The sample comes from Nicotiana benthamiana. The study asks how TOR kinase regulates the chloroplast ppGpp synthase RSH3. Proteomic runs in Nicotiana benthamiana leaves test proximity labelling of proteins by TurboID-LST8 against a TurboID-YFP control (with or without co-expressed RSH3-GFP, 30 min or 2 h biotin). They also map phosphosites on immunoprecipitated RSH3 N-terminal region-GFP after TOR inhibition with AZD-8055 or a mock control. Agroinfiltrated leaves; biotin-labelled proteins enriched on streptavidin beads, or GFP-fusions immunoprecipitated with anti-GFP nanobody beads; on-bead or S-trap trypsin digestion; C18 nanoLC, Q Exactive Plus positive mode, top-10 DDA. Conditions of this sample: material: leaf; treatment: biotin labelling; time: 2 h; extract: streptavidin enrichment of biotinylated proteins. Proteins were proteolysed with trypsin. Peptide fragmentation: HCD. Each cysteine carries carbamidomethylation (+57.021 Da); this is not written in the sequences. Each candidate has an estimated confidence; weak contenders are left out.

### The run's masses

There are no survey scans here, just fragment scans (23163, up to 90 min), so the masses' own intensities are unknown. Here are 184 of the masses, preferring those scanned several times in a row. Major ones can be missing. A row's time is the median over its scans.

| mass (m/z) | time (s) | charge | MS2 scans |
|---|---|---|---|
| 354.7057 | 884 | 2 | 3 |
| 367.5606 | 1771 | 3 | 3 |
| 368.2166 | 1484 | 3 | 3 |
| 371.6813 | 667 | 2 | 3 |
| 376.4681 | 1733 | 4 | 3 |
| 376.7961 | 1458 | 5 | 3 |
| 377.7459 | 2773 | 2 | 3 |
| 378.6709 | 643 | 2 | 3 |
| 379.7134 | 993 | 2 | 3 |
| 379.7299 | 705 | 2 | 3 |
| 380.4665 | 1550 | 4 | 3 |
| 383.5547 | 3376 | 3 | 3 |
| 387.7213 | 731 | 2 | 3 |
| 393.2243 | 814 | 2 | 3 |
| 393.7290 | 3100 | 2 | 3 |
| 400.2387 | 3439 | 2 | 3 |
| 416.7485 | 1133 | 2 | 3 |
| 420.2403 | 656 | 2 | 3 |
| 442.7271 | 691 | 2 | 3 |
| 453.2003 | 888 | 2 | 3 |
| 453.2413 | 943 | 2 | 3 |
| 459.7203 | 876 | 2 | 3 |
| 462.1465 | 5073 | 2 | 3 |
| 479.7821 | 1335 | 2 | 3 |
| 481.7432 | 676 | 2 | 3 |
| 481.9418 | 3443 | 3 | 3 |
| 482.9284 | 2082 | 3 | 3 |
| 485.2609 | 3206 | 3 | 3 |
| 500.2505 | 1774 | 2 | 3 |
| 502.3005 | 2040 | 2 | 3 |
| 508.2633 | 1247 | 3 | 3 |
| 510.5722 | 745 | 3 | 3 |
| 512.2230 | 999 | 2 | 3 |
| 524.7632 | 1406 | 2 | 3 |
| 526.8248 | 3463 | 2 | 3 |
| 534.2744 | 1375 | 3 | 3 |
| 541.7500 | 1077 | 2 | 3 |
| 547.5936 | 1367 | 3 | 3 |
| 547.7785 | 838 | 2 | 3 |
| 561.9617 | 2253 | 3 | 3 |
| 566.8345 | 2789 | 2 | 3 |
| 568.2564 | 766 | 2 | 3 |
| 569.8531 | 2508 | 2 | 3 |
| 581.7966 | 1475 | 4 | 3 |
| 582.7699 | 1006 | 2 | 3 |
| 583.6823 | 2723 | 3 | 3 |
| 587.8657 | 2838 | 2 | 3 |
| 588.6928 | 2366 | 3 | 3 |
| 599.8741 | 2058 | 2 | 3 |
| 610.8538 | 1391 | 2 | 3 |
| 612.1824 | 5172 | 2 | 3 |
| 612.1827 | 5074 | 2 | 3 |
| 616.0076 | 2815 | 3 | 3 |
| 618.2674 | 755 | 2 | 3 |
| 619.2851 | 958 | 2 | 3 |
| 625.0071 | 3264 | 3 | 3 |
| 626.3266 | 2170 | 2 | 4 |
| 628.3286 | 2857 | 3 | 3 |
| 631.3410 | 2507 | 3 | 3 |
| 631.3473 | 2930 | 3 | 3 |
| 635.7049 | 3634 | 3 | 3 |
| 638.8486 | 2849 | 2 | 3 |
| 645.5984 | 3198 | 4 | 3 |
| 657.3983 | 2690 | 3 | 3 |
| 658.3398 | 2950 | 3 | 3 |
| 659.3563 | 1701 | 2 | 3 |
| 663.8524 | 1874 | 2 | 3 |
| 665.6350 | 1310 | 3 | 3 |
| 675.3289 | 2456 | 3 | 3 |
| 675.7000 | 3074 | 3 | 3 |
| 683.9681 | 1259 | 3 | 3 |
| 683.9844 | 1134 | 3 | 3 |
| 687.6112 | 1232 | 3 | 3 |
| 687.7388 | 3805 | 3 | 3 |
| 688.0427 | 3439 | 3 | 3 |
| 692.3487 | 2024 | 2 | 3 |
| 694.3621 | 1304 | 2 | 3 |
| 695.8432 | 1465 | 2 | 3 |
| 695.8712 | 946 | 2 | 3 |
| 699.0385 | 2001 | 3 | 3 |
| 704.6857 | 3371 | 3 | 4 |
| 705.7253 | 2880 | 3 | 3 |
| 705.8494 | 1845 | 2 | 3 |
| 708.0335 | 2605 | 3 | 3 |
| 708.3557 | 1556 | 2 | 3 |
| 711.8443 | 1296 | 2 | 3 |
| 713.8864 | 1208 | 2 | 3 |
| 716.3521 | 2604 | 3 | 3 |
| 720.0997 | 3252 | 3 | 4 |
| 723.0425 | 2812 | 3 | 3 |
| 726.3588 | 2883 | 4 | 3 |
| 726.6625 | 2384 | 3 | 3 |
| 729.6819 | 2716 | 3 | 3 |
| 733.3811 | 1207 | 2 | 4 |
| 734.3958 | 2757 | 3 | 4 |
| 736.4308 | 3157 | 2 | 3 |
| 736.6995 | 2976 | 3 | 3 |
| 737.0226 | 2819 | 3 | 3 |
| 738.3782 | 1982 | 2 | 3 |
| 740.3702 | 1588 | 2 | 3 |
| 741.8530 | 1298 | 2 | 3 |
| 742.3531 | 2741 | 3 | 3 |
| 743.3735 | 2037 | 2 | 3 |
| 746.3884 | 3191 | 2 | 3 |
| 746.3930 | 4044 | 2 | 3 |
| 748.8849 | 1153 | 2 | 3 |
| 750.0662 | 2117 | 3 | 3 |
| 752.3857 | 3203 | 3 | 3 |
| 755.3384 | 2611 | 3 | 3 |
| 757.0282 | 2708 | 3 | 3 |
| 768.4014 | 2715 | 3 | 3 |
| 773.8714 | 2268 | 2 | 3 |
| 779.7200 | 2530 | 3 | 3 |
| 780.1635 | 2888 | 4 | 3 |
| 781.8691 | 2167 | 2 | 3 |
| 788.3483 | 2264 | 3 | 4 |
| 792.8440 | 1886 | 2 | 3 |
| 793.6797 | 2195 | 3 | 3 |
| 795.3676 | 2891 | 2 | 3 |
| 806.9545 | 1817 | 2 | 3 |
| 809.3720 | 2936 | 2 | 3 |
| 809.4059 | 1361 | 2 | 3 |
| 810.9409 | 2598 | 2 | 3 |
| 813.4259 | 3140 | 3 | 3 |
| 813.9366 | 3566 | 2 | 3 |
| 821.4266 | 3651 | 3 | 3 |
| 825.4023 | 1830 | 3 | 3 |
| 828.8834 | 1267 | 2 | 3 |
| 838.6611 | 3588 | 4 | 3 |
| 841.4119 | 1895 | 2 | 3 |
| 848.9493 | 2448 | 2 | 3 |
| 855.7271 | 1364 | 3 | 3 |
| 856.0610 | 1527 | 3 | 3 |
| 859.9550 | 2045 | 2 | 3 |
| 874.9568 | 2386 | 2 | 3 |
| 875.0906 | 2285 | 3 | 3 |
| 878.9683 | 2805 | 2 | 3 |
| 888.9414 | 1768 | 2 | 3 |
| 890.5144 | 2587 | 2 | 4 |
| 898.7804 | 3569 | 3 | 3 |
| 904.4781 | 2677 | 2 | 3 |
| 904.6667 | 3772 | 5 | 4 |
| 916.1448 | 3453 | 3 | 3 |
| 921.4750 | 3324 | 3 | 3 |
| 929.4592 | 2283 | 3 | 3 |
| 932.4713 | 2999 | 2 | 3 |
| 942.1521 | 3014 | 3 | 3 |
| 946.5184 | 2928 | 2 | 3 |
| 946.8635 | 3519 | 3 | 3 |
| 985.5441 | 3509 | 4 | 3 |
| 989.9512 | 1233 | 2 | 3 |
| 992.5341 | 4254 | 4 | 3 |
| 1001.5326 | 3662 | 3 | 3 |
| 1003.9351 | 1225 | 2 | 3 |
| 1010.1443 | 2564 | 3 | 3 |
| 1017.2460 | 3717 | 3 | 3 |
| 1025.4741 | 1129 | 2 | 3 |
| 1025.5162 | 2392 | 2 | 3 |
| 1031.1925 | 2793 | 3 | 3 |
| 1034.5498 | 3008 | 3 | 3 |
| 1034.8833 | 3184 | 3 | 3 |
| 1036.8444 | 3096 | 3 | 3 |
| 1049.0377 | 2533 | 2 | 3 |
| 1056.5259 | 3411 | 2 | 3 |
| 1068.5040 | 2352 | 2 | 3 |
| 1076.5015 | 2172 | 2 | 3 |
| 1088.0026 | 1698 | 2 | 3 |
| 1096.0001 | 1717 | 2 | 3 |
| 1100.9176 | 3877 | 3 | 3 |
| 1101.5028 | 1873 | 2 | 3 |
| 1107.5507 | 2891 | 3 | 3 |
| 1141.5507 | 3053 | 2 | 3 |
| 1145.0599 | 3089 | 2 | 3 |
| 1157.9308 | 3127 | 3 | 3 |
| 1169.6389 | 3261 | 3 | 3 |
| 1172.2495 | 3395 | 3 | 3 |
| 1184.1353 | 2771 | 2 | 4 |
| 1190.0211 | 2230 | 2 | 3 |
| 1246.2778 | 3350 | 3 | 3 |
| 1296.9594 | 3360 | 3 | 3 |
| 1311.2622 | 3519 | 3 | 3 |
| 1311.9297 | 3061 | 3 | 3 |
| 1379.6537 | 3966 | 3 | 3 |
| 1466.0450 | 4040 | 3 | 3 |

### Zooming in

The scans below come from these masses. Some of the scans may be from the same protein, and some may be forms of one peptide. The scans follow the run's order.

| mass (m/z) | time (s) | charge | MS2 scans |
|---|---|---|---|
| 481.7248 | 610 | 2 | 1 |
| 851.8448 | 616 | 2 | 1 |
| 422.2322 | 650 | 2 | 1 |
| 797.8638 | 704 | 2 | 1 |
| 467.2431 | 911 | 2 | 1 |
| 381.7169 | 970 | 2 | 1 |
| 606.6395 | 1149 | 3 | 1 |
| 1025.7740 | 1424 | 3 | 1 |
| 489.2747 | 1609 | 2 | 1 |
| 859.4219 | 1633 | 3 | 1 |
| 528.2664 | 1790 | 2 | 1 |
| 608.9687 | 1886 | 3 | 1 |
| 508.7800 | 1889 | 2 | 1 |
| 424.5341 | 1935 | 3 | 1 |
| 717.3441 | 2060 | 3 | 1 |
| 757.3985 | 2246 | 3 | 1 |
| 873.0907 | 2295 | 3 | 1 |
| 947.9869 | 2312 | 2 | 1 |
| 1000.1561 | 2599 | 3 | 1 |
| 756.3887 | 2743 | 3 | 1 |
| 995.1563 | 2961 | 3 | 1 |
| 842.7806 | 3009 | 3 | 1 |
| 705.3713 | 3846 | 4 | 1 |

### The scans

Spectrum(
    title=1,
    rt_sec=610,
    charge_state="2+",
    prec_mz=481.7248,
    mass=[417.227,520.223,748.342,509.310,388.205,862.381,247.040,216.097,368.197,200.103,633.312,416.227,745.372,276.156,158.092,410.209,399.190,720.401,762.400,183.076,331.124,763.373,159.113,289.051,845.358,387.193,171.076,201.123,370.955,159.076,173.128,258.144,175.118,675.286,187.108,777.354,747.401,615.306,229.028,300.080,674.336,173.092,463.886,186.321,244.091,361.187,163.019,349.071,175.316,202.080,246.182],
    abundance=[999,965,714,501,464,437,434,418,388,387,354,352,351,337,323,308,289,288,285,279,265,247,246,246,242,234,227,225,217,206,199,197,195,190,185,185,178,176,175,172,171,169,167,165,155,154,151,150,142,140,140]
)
Suggested sequence: not identified

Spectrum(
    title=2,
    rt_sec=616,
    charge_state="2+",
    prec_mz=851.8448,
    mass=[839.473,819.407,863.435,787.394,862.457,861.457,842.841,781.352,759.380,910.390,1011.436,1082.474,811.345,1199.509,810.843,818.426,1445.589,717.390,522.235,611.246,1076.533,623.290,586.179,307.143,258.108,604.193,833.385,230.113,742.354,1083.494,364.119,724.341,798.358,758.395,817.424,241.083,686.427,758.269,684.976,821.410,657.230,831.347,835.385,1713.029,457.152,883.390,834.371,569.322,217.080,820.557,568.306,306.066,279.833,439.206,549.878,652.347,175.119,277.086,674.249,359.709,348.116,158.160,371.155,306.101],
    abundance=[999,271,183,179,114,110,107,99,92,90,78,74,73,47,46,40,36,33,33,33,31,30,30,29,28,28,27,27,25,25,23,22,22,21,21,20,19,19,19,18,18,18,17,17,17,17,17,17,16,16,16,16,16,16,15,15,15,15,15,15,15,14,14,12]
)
Suggested sequence: QESEM[+15.9949]ATEGTTGSACK
Est. probability: 99%
From: Guanine nucleotide-binding protein subunit beta-like protein (LOC104225937, A0A1U7WN71, Nicotiana sylvestris)
Marked peaks:
307.143 y2
522.235 y5
623.290 y6
724.341 y7
781.352 y8
910.390 y9
1011.436 y10
1082.474 y11
1445.589 y14
258.108 b2
241.083 b2-17
457.152 b4-17
604.193 b5-17
674.249 b6-18
230.113 a2
842.841 p-18^2+
364.119 int SEM[+15.9949]

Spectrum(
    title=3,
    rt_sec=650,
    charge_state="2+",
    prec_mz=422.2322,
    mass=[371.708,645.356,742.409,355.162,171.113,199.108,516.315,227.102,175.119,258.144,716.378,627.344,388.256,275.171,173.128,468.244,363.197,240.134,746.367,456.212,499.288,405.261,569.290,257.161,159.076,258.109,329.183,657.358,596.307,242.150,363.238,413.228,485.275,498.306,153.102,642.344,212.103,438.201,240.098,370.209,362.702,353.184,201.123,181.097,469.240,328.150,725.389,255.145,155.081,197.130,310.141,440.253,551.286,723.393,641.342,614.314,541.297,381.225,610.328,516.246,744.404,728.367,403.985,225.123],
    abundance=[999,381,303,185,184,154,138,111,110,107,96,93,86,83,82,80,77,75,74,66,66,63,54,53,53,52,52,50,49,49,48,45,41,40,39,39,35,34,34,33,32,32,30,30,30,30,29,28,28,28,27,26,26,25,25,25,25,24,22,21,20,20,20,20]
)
Suggested sequence: TPEQLQK
Est. probability: 99%
From: Glucose-6-phosphate isomerase (LOC104225311, A0A1U7W9S1, Nicotiana sylvestris)
Marked peaks:
275.171 y2
388.256 y3
516.315 y4
645.356 y5
742.409 y6
371.708 y6^2+
199.108 b2
328.150 b3
456.212 b4
569.290 b5
257.161 y2-18
258.144 y2-17
498.306 y4-18
499.288 y4-17
627.344 y5-18
725.389 y6-17
362.702 y6-18^2+
363.197 y6-17^2+
181.097 b2-18
310.141 b3-18
438.201 b4-18
551.286 b5-18
171.113 a2
541.297 a5
413.228 p-18^2+
227.102 int PE
240.098 int EQ-18
242.150 int QL
258.109 int EQ
355.162 int PEQ
370.209 int QLQ
468.244 int PEQL
596.307 int PEQLQ

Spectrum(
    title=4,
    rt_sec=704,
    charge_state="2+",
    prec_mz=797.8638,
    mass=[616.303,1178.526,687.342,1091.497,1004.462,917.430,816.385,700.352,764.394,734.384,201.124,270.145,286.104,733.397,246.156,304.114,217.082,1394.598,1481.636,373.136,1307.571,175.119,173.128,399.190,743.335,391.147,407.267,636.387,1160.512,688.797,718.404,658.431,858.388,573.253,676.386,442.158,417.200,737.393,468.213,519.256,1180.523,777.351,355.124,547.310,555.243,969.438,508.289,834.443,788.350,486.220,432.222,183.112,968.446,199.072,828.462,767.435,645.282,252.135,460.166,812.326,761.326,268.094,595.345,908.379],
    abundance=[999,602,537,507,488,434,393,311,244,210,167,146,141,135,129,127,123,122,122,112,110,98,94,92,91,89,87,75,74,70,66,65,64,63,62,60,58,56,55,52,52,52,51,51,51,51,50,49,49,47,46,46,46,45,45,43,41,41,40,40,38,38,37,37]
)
Suggested sequence: ISSESSSTEAPSGEAR
Est. probability: 99%
From: Ankyrin repeat domain containing protein 2 (ANKr_2, A0A0A7EAV4, Nicotiana benthamiana)
Marked peaks:
175.119 y1
246.156 y2
432.222 y4
519.256 y5
616.303 y6
687.342 y7
816.385 y8
917.430 y9
1004.462 y10
1091.497 y11
1178.526 y12
1307.571 y13
1394.598 y14
1481.636 y15
201.124 b2
417.200 b4
908.379 b9
1160.512 y12-18
645.282 y13-18^2+
688.797 y14-18^2+
183.112 b2-18
270.145 b3-18
399.190 b4-18
486.220 b5-18
573.253 b6-18
761.326 b8-18
173.128 a2
199.072 int SE-18
217.082 int SE
286.104 int SSE-18
304.114 int SSE
391.147 int SSES

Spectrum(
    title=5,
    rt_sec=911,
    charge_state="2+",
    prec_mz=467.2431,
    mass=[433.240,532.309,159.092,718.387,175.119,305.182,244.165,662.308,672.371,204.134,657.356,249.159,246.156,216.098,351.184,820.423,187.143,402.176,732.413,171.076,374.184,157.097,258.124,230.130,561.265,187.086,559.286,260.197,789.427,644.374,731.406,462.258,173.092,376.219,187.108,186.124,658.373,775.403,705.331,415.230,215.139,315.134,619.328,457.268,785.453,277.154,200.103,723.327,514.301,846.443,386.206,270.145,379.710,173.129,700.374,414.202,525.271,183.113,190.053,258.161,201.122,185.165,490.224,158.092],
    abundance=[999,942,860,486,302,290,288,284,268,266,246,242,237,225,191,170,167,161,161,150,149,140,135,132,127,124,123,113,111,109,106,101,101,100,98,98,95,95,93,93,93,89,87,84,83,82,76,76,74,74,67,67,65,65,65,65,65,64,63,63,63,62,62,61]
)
Suggested sequence: SGAWVGATGK
Est. probability: 99%
From: Glucose-6-phosphate isomerase (LOC104225311, A0A1U7W9S1, Nicotiana sylvestris)
Marked peaks:
204.134 y2
305.182 y3
376.219 y4
433.240 y5
532.309 y6
718.387 y7
789.427 y8
846.443 y9
216.098 b3
402.176 b4
186.124 y2-18
187.108 y2-17
415.230 y5-18
514.301 y6-18
700.374 y7-18
351.184 y7-17^2+
386.206 y8-18^2+
374.184 a4
157.097 int VG
173.092 int AT
230.130 int AW-28
258.124 int AW
159.092 immonium W

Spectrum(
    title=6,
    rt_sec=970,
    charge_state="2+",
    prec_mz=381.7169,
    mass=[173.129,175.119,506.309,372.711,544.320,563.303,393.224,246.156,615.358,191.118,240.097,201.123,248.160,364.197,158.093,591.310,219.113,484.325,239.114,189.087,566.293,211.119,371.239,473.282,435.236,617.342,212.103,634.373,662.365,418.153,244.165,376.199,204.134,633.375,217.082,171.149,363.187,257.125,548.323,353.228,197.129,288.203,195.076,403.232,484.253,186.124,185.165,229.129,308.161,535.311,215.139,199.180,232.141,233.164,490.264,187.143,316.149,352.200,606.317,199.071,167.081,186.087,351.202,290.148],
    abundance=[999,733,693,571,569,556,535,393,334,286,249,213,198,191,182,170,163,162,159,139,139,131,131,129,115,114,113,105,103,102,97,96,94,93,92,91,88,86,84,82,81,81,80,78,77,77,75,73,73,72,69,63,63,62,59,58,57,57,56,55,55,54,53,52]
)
Suggested sequence: FAANALR
Est. probability: 70%
From: Cyclic nucleotide-gated ion channel 1-like (LOC104227310, A0A1U7WUD1, Nicotiana sylvestris), if the peptide is right
Marked peaks:
175.119 y1
288.203 y2
473.282 y4
544.320 y5
615.358 y6
219.113 b2
290.148 b3
158.093 y1-17
191.118 a2
372.711 p-18^2+
257.125 int AAN

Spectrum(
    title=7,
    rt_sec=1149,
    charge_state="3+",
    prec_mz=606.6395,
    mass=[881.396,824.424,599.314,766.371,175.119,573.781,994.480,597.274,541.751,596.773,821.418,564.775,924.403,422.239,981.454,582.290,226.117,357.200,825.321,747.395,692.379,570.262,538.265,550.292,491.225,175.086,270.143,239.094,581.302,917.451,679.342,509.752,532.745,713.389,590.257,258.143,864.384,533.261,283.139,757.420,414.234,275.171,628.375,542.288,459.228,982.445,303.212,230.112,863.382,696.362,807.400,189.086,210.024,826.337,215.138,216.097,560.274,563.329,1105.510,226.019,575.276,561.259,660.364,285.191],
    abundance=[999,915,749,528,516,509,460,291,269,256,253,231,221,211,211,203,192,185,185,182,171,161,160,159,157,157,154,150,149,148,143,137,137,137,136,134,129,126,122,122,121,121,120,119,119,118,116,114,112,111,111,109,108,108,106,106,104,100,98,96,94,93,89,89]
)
Suggested sequence: KGVEQGPQIDSEQFQK
Est. probability: 99%
From: Aldehyde dehydrogenase family 2 member B4, mitochondrial isoform X1 (LOC107783944, A0A1S3Z7K9, Nicotiana tabacum)
Marked peaks:
275.171 y2
422.239 y3
550.292 y4
679.342 y5
766.371 y6
881.396 y7
994.480 y8
285.191 b3
414.234 b4
542.288 b5
599.314 b6
696.362 b7
824.424 b8
258.143 y2-17
863.382 y7-18
1105.510 y9-17
581.302 b6-18
582.290 b6-17
807.400 b8-17
226.117 int PQ
283.139 int QGP

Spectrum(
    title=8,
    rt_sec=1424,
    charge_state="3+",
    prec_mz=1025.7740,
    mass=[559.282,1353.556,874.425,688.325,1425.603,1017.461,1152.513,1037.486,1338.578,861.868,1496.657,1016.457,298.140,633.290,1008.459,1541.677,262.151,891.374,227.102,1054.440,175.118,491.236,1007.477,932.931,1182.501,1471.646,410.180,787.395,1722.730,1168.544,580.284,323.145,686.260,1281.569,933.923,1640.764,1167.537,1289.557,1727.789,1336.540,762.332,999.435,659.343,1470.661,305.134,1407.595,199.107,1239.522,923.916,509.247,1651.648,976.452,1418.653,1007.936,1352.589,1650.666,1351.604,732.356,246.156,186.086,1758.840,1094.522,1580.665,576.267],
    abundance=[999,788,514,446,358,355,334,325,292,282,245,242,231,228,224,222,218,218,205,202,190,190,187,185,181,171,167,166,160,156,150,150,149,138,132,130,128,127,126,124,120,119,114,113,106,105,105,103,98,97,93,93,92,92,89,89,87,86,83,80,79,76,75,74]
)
Suggested sequence: KLEM[+15.9949]DEEYQGNPEASGEDYSVEPAESR
Est. probability: 99%
From: 60S ribosomal protein L5-like (LOC104247372, A0A1U7YC46, Nicotiana sylvestris)
Marked peaks:
175.118 y1
262.151 y2
559.282 y5
688.325 y6
787.395 y7
874.425 y8
1037.486 y9
1152.513 y10
1281.569 y11
1338.578 y12
1425.603 y13
1496.657 y14
1722.730 y16
861.868 y16^2+
633.290 b5
762.332 b6
891.374 b7
1054.440 b8
1182.501 b9
1239.522 b10
1353.556 b11
1650.666 b14
1407.595 b25^2+
1289.557 b11-64
1336.540 b11-17
186.086 int QG
199.107 int PE-28
227.102 int PE
298.140 int PEA

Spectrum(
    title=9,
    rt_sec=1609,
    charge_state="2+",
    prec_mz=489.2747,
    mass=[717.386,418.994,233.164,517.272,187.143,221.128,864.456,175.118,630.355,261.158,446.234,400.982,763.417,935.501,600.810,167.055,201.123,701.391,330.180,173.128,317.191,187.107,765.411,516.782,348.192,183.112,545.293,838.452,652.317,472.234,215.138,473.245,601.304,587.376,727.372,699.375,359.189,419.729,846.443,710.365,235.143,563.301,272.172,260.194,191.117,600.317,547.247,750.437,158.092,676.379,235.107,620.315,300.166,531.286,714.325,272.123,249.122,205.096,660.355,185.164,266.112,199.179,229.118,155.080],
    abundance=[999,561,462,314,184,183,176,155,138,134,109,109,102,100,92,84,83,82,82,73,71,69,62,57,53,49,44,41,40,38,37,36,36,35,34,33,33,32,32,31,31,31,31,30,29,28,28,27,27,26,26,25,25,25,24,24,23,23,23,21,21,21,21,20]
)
Suggested sequence: LFSLAEAAR
Est. probability: 99%
From: Glucose-6-phosphate isomerase (LOC104225311, A0A1U7W9S1, Nicotiana sylvestris)
Marked peaks:
175.118 y1
317.191 y3
446.234 y4
517.272 y5
630.355 y6
717.386 y7
864.456 y8
261.158 b2
348.192 b3
158.092 y1-17
300.166 y3-17
699.375 y7-18
846.443 y8-18
330.180 b3-18
233.164 a2
173.128 int SL-28
183.112 int SL-18
201.123 int SL
235.107 int FS
272.123 int AEA
Likely also present: TFQGPPHGIQVER (3+), giving b2 249.122, y4 531.286, y6 701.391, y7 838.452, y8 935.501

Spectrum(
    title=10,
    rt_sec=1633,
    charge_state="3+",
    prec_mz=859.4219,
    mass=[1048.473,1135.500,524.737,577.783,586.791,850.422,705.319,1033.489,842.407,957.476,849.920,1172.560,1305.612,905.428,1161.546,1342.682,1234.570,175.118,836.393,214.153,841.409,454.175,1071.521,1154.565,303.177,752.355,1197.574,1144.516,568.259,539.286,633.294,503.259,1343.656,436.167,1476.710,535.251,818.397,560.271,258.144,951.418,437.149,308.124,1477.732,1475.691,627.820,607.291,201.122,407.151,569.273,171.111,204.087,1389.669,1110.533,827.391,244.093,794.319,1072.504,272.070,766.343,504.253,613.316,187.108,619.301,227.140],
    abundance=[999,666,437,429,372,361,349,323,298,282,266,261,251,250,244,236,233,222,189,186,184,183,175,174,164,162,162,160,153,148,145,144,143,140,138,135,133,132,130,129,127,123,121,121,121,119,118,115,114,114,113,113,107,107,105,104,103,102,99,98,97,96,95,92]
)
Suggested sequence: STLAGHAGYVNTVAVSPDGSLCASGGK
Est. probability: 90%
From: Guanine nucleotide-binding protein subunit beta-like protein (LOC104225937, A0A1U7WN71, Nicotiana sylvestris)
Marked peaks:
836.393 y9
951.418 y10
1048.473 y11
524.737 y11^2+
1135.500 y12
568.259 y12^2+
1234.570 y13
1305.612 y14
957.476 b10
1071.521 b11
1172.560 b12
586.791 b12^2+
1342.682 b14
187.108 y2-17
1154.565 b12-18
577.783 b12-18^2+
171.111 int VA
201.122 int TV
258.144 int AVS

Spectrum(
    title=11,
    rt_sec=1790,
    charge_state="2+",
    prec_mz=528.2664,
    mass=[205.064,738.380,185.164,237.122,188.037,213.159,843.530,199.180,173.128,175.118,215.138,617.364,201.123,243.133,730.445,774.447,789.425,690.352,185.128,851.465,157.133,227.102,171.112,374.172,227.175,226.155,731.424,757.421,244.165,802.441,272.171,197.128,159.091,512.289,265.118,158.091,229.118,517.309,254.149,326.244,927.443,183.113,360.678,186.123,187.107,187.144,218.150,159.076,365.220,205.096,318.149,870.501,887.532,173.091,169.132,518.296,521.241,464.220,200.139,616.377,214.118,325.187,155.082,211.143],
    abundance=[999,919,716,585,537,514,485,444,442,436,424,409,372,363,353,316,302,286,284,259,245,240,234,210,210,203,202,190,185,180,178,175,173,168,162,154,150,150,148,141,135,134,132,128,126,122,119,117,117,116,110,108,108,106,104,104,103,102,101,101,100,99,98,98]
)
Suggested sequence: GM[+15.9949]LPEFFAK
Est. probability: 99%
From: Polyamine transporter At1g31830 isoform X1 (LOC107781316, A0A1S3YZ71, Nicotiana tabacum)
Marked peaks:
218.150 y2
365.220 y3
512.289 y4
738.380 y6
851.465 y7
205.064 b2
318.149 b3
200.139 y2-18
201.123 y2-17
254.149 b3-64

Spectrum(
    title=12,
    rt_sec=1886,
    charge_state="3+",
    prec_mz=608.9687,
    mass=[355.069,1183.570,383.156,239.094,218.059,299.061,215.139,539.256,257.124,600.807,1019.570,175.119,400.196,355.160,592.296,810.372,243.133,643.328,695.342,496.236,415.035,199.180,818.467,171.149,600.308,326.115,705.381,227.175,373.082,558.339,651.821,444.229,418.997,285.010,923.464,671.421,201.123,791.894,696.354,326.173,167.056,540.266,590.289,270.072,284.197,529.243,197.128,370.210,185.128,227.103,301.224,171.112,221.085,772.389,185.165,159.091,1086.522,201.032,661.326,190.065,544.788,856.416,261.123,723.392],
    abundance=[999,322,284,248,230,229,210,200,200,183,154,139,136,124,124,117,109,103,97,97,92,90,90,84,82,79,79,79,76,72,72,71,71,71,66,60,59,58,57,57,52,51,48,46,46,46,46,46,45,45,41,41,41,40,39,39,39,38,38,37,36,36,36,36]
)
Suggested sequence: LEYVHPYLDGVYNSR
Est. probability: 99%
From: Protein TOC75-3, chloroplastic-like (LOC107815100, A0A1S4C5E5, Nicotiana tabacum)
Marked peaks:
175.119 y1
539.256 y4
695.342 y6
810.372 y7
923.464 y8
1086.522 y9
1183.570 y10
592.296 y10^2+
791.894 y13^2+
856.416 y14^2+
243.133 b2
261.123 y4-18^2+
651.821 y11-18^2+
215.139 a2
400.196 int YVH
529.243 int EYVH

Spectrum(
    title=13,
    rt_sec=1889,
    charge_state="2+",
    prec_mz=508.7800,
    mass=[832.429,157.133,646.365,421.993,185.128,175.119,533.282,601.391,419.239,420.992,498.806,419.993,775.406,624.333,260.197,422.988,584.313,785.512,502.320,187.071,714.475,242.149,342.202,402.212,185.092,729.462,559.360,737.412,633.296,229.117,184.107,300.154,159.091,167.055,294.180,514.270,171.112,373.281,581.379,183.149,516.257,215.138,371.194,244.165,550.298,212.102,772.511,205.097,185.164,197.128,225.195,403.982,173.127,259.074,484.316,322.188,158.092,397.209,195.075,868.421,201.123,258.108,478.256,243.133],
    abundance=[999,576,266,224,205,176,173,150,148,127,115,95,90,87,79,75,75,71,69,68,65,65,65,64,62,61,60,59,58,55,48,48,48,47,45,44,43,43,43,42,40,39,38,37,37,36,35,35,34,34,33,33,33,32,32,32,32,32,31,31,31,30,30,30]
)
Suggested sequence: ALGELNPFR
Est. probability: 99%
From: Long-chain-fatty-acid--CoA ligase (LOC104224714, A0A1U7WKC9, Nicotiana sylvestris)
Marked peaks:
175.119 y1
322.188 y2
419.239 y3
533.282 y4
646.365 y5
775.406 y6
832.429 y7
185.128 b2
242.149 b3
371.194 b4
158.092 y1-17
402.212 y3-17
516.257 y4-17
157.133 a2
171.112 int LG
184.107 int NP-28
187.071 int GE
212.102 int NP
215.138 int EL-28
243.133 int EL
300.154 int LGE

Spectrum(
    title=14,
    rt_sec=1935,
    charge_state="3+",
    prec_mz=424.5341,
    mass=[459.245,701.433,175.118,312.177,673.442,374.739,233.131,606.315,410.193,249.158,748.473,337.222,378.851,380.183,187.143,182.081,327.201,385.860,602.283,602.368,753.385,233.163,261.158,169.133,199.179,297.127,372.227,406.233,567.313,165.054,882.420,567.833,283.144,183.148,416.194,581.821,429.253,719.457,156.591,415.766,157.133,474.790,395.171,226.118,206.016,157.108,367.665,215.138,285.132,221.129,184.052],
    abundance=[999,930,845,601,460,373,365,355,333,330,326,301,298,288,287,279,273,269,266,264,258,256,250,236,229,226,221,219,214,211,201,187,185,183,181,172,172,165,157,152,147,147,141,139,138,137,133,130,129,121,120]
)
Suggested sequence: M[+15.9949]IEEFFFHR
Est. probability: 99%
From: Long-chain-fatty-acid--CoA ligase (LOC104224714, A0A1U7WKC9, Nicotiana sylvestris)
Marked peaks:
175.118 y1
312.177 y2
156.591 y2^2+
459.245 y3
606.315 y4
753.385 y5
882.420 y6
157.108 y1-18
602.283 b5-64
233.131 a2

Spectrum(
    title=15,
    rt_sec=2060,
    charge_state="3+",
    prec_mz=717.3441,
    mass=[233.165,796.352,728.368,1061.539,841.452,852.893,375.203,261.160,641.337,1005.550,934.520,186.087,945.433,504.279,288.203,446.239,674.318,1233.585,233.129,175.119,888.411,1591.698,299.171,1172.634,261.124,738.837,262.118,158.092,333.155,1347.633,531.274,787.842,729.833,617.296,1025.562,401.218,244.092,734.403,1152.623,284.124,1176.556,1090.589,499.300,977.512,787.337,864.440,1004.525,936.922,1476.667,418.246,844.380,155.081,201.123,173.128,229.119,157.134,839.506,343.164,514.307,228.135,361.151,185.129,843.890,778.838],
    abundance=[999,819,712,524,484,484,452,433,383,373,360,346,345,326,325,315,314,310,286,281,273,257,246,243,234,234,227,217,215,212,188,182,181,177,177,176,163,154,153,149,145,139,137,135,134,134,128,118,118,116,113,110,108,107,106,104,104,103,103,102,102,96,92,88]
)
Suggested sequence: LFNAIDENGDGYLSHSELR
Est. probability: 99%
From: Uncharacterized protein LOC104218248 (LOC104218248, A0A1U7VFZ6, Nicotiana sylvestris)
Marked peaks:
175.119 y1
288.203 y2
504.279 y4
641.337 y5
728.368 y6
841.452 y7
1004.525 y8
1061.539 y9
531.274 y9^2+
1176.556 y10
1233.585 y11
617.296 y11^2+
1347.633 y12
674.318 y12^2+
1476.667 y13
738.837 y13^2+
1591.698 y14
796.352 y14^2+
852.893 y15^2+
888.411 y16^2+
945.433 y17^2+
261.160 b2
375.203 b3
446.239 b4
158.092 y1-17
729.833 y13-18^2+
787.842 y14-17^2+
843.890 y15-18^2+
844.380 y15-17^2+
936.922 y17-17^2+
233.165 a2
418.246 a4
157.134 int AI-28
173.128 int LS-28
185.129 int AI
186.087 int NA
201.123 int LS
229.119 int ID
244.092 int EN
262.118 int FN
299.171 int NAI
333.155 int FNA

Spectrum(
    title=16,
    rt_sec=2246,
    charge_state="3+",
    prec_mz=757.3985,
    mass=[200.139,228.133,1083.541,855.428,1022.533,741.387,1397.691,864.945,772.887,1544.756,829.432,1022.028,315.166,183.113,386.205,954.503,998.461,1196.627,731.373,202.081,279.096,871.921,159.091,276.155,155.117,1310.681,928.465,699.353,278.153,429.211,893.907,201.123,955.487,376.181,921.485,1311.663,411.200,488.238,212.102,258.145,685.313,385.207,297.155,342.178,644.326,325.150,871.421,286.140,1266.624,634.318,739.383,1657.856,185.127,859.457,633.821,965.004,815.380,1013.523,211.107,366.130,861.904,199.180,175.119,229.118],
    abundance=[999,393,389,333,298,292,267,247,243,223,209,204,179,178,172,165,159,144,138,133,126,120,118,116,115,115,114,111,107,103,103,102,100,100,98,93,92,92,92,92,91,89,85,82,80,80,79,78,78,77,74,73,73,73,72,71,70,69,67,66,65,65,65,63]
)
Suggested sequence: NINSLALFSNIEVNPRPDEK
Est. probability: 99%
From: Protein TOC75-3, chloroplastic-like (LOC107815100, A0A1S4C5E5, Nicotiana tabacum)
Marked peaks:
276.155 y2
488.238 y4
644.326 y5
741.387 y6
855.428 y7
954.503 y8
1083.541 y9
1196.627 y10
1310.681 y11
1397.691 y12
699.353 y12^2+
1544.756 y13
772.887 y13^2+
1657.856 y14
829.432 y14^2+
864.945 y15^2+
921.485 y16^2+
965.004 y17^2+
1022.028 y18^2+
228.133 b2
342.178 b3
429.211 b4
258.145 y2-18
1013.523 y18-17^2+
211.107 b2-17
325.150 b3-17
411.200 b4-18
200.139 a2
183.113 int SL-18
185.127 int LA
201.123 int SL
202.081 int NS
212.102 int NP
229.118 int EV
297.155 int INS-18
315.166 int INS
386.205 int NSLA
1022.533 y18^2+ iso1
Likely also present: VGLDVFEDEPYM[+15.9949]KPGLADMK (3+), giving y2 278.153, b4 385.207, y6 634.318, y7 731.373, y11 1266.624

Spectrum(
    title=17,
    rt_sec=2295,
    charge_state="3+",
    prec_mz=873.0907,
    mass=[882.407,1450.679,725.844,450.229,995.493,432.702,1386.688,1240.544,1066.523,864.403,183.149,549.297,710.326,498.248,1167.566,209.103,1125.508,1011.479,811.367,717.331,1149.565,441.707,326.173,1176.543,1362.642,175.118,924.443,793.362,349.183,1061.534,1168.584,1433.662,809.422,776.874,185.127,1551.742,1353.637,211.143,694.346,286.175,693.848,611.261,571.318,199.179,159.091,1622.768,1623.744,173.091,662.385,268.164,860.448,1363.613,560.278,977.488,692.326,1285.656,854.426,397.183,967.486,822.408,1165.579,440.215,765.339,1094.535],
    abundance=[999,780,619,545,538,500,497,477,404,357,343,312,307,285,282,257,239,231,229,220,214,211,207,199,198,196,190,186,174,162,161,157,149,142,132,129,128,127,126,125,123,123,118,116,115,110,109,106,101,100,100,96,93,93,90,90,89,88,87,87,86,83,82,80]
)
Suggested sequence: AHTDWVTAIATPIDNSDM[+15.9949]IVTSSR
Est. probability: 99%
From: Guanine nucleotide-binding protein subunit beta-like protein (LOC104225937, A0A1U7WN71, Nicotiana sylvestris)
Marked peaks:
175.118 y1
349.183 y3
450.229 y4
549.297 y5
662.385 y6
809.422 y7
924.443 y8
1011.479 y9
1125.508 y10
1240.544 y11
1353.637 y12
1450.679 y13
725.844 y13^2+
1551.742 y14
1622.768 y15
209.103 b2
611.261 b5
710.326 b6
811.367 b7
882.407 b8
441.707 b8^2+
995.493 b9
498.248 b9^2+
1066.523 b10
1167.566 b11
860.448 y8-64
1176.543 y11-64
1386.688 y13-64
1433.662 y13-17
693.848 y13-64^2+
717.331 y13-17^2+
692.326 b6-18
793.362 b7-18
397.183 b7-18^2+
864.403 b8-18
432.702 b8-18^2+
977.488 b9-18
1149.565 b11-18
173.091 int TA
183.149 int PI-28
185.127 int AI
211.143 int PI
268.164 int TAI-18
286.175 int TAI
326.173 int PID
440.215 int PIDN
159.091 immonium W
694.346 y13-64^2+ iso1

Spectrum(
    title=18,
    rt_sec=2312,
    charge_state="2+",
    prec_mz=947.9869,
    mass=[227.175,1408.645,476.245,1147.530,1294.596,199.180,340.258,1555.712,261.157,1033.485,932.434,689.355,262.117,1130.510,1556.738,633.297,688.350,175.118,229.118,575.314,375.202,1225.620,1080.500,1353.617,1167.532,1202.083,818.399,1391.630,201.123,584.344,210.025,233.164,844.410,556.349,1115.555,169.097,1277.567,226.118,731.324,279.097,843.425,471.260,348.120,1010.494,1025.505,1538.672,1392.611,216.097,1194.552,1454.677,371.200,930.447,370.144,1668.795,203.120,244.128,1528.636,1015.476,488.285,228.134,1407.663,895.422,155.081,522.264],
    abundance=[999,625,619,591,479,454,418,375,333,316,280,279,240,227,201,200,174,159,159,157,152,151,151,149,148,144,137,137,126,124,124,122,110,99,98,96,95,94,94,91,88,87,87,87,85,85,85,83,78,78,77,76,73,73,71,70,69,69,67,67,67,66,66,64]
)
Suggested sequence: no confident match

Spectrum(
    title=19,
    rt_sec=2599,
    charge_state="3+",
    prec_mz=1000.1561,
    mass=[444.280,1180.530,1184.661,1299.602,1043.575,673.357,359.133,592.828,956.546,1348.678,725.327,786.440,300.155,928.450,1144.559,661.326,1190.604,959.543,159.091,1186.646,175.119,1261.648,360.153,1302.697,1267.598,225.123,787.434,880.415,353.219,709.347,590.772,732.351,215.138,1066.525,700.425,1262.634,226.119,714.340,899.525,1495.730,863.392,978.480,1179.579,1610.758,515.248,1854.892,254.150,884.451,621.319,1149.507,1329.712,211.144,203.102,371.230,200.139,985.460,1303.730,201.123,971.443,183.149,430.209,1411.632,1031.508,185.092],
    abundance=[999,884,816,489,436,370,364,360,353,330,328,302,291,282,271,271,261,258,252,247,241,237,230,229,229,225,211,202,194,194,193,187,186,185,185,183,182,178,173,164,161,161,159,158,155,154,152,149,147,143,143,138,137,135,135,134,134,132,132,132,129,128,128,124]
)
Suggested sequence: TTSTAAAGAGLQNPFDFSAM[+15.9949]SGLLNDPSIK
Est. probability: 99%
From: Ankyrin repeat domain containing protein 2 (ANKr_2, A0A0A7EAV4, Nicotiana benthamiana)
Marked peaks:
444.280 y4
673.357 y6
786.440 y7
899.525 y8
956.546 y9
1043.575 y10
1190.604 y11
1261.648 y12
1348.678 y13
1495.730 y14
1610.758 y15
1854.892 y17
203.102 b2
661.326 b8
732.351 b9
1144.559 b13
185.092 b2-18
515.248 b6-18
714.340 b9-18
884.451 b11-18
360.153 int PFD
371.230 int SGLL

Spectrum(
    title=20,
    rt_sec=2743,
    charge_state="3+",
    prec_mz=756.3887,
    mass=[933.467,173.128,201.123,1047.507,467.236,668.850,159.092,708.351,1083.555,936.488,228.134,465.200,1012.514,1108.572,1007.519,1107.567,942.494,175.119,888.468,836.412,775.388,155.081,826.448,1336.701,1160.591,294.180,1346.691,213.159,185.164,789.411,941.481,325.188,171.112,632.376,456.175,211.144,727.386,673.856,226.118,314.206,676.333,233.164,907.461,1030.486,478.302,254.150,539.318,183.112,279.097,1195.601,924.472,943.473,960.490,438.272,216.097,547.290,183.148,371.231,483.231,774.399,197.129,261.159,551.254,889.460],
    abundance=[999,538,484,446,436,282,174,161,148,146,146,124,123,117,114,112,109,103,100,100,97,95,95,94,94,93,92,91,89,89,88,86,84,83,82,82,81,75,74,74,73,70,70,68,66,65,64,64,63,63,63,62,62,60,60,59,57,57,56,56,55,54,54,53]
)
Suggested sequence: SILGSVTTSNFLNPQDDLAFK
Est. probability: 99%
From: Protein TOC75-3, chloroplastic-like (LOC107815100, A0A1S4C5E5, Nicotiana tabacum)
Marked peaks:
294.180 y2
183.112 y3^2+
478.302 y4
708.351 y6
836.412 y7
933.467 y8
467.236 y8^2+
1047.507 y9
1160.591 y10
201.123 b2
314.206 b3
371.231 b4
960.490 b10
1107.567 b11
1030.486 y9-17
539.318 b6-18
942.494 b10-18
943.473 b10-17
173.128 a2
226.118 int PQ
228.134 int LN
233.164 int FL-28
261.159 int FL
325.188 int LNP
456.175 int PQDD
1108.572 b11 iso1
Likely also present: GLM[+15.9949]SLPADGSESTAFIEDWVK (3+), giving b2 171.112, y4 547.290, y5 676.333, y6 789.411, y8 1007.519, y10 1195.601

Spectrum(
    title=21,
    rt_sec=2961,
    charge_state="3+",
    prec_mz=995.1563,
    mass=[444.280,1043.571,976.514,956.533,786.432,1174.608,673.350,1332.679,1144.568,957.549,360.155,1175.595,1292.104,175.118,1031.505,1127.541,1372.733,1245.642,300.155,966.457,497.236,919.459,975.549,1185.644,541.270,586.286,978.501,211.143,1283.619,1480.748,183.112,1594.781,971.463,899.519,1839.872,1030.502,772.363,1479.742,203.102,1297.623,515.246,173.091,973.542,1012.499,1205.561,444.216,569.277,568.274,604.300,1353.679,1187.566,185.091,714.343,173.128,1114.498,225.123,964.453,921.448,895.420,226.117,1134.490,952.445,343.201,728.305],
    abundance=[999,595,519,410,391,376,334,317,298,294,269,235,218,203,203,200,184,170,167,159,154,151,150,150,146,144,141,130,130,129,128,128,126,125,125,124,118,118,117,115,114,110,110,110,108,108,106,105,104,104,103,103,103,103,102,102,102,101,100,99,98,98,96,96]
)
Suggested sequence: TTSTAAAGAGLQNPFDFSAMSGLLNDPSIK picked at isotope +1
Est. probability: 99%
From: Ankyrin repeat domain containing protein 2 (ANKr_2, A0A0A7EAV4, Nicotiana benthamiana)
Marked peaks:
444.280 y4
673.350 y6
786.432 y7
899.519 y8
956.533 y9
1043.571 y10
1174.608 y11
1245.642 y12
1332.679 y13
1479.742 y14
1594.781 y15
203.102 b2
604.300 b7
1030.502 b12
1144.568 b13
185.091 b2-18
515.246 b6-18
586.286 b7-18
714.343 b9-18
1012.499 b12-18
1127.541 b13-17
173.091 int TA
360.155 int PFD
1031.505 b12 iso1
1480.748 y14 iso1

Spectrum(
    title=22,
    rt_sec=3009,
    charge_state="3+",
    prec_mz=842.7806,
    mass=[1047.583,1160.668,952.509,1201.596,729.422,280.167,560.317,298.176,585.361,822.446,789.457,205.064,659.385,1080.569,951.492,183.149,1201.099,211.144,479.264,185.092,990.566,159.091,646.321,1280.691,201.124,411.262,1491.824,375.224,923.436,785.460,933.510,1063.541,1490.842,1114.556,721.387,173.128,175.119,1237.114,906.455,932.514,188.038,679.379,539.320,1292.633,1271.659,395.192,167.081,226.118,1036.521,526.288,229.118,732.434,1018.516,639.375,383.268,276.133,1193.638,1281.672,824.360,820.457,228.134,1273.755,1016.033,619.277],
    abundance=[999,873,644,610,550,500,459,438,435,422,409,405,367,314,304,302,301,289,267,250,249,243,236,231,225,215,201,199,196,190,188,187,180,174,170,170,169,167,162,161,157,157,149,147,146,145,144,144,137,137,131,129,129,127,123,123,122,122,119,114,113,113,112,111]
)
Suggested sequence: YSVCSAVGVLPLSLQYGFPIVEK
Est. probability: 99%
From: Glucose-6-phosphate isomerase (LOC104225311, A0A1U7W9S1, Nicotiana sylvestris)
Marked peaks:
375.224 y3
585.361 y5
732.434 y6
789.457 y7
952.509 y8
1080.569 y9
1193.638 y10
1280.691 y11
1490.842 y13
824.360 b8
923.436 b9
1036.521 b10
1063.541 y9-17
1018.516 b10-18
228.134 int AVG
280.167 int PLS-18
298.176 int PLS
411.262 int LPLS
539.320 int PLSLQ
Likely also present: IDPSILGGLVIEFGQK (2+), giving b2 229.118, y4 479.264, b5 526.288, b6 639.375, y6 721.387, y7 820.457, y9 990.566, y10 1047.583, y11 1160.668, y12 1273.755

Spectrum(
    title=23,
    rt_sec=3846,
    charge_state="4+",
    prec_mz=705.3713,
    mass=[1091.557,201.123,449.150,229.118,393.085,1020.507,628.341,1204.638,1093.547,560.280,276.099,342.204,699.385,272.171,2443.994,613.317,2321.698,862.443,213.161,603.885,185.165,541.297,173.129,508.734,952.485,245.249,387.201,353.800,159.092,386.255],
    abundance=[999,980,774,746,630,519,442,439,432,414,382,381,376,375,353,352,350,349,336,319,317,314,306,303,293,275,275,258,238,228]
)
Suggested sequence: DIIAQIVSASIAGDM[+15.9949]ILASAYANELPR
Est. probability: 90%
From: a variant or close relative of 60S ribosomal protein L5-like (LOC104247372, A0A1U7YC46, Nicotiana sylvestris)
Marked peaks:
272.171 y2
628.341 y5
699.385 y6
862.443 y7
1020.507 y9
1091.557 y10
1204.638 y11
229.118 b2
342.204 b3
541.297 b5
201.123 a2
185.165 int IV-28
213.161 int IV

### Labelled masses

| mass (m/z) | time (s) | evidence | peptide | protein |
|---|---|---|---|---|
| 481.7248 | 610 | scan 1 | unknown | - |
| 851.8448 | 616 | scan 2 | QESEM[+15.9949]ATEGTTGSACK | Guanine nucleotide-binding protein subunit beta-like protein (A0A1U7WN71) |
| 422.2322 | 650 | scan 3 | TPEQLQK | Glucose-6-phosphate isomerase (A0A1U7W9S1) |
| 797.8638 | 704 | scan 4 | ISSESSSTEAPSGEAR | Ankyrin repeat domain containing protein 2 (A0A0A7EAV4) |
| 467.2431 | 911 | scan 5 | SGAWVGATGK | Glucose-6-phosphate isomerase (A0A1U7W9S1) |
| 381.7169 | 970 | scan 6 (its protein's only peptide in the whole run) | FAANALR (uncertain) | Cyclic nucleotide-gated ion channel 1-like (A0A1U7WUD1), if the peptide is right (rests on one peptide) |
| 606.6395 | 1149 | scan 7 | KGVEQGPQIDSEQFQK | Aldehyde dehydrogenase family 2 member B4, mitochondrial isoform X1 (A0A1S3Z7K9) |
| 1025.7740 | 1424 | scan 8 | KLEM[+15.9949]DEEYQGNPEASGEDYSVEPAESR | 60S ribosomal protein L5-like (A0A1U7YC46) |
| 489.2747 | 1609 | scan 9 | LFSLAEAAR | Glucose-6-phosphate isomerase (A0A1U7W9S1) |
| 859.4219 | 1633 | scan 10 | STLAGHAGYVNTVAVSPDGSLCASGGK | Guanine nucleotide-binding protein subunit beta-like protein (A0A1U7WN71) |
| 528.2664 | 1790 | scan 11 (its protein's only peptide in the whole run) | GM[+15.9949]LPEFFAK | Polyamine transporter At1g31830 isoform X1 (A0A1S3YZ71) (rests on one peptide) |
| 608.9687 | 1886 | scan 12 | LEYVHPYLDGVYNSR | Protein TOC75-3, chloroplastic-like (A0A1S4C5E5) |
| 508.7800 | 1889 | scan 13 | ALGELNPFR | Long-chain-fatty-acid--CoA ligase (A0A1U7WKC9) |
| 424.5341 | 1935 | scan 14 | M[+15.9949]IEEFFFHR | Long-chain-fatty-acid--CoA ligase (A0A1U7WKC9) |
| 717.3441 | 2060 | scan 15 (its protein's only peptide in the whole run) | LFNAIDENGDGYLSHSELR | Uncharacterized protein LOC104218248 (A0A1U7VFZ6) (rests on one peptide) |
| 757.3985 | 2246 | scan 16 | NINSLALFSNIEVNPRPDEK | Protein TOC75-3, chloroplastic-like (A0A1S4C5E5) |
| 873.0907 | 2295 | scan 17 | AHTDWVTAIATPIDNSDM[+15.9949]IVTSSR | Guanine nucleotide-binding protein subunit beta-like protein (A0A1U7WN71) |
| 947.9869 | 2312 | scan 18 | unknown | - |
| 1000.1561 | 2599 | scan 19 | TTSTAAAGAGLQNPFDFSAM[+15.9949]SGLLNDPSIK | Ankyrin repeat domain containing protein 2 (A0A0A7EAV4) |
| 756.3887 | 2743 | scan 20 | SILGSVTTSNFLNPQDDLAFK | Protein TOC75-3, chloroplastic-like (A0A1S4C5E5) |
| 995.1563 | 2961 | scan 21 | TTSTAAAGAGLQNPFDFSAMSGLLNDPSIK picked at isotope +1 | Ankyrin repeat domain containing protein 2 (A0A0A7EAV4) |
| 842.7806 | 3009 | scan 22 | YSVCSAVGVLPLSLQYGFPIVEK | Glucose-6-phosphate isomerase (A0A1U7W9S1) |
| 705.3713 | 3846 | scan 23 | DIIAQIVSASIAGDM[+15.9949]ILASAYANELPR | a variant or close relative of 60S ribosomal protein L5-like (A0A1U7YC46) |

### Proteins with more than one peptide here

- Scans 2, 10 and 17: 3 peptides of Guanine nucleotide-binding protein subunit beta-like protein (LOC104225937, A0A1U7WN71, Nicotiana sylvestris). These scans cover residues 14-37, 188-214 and 278-293 of its 328 residues.
- Scans 3, 5, 9 and 22: 4 peptides of Glucose-6-phosphate isomerase (LOC104225311, A0A1U7W9S1, Nicotiana sylvestris). These scans cover residues 73-81, 143-152, 283-305 and 454-460 of its 576 residues.
- Scans 4, 19 and 21: 2 peptides of Ankyrin repeat domain containing protein 2 (ANKr_2, A0A0A7EAV4, Nicotiana benthamiana). These scans cover residues 24-69 of its 350 residues.
- Scans 8 and 23: 2 peptides of 60S ribosomal protein L5-like (LOC104247372, A0A1U7YC46, Nicotiana sylvestris) or of its close relatives.
- Scans 12, 16 and 20: 3 peptides of Protein TOC75-3, chloroplastic-like (LOC107815100, A0A1S4C5E5, Nicotiana tabacum). These scans cover residues 410-429 and 488-523 of its 813 residues.
- Scans 13 and 14: 2 peptides of Long-chain-fatty-acid--CoA ligase (LOC104224714, A0A1U7WKC9, Nicotiana sylvestris). These scans cover residues 284-292 and 335-343 of its 663 residues.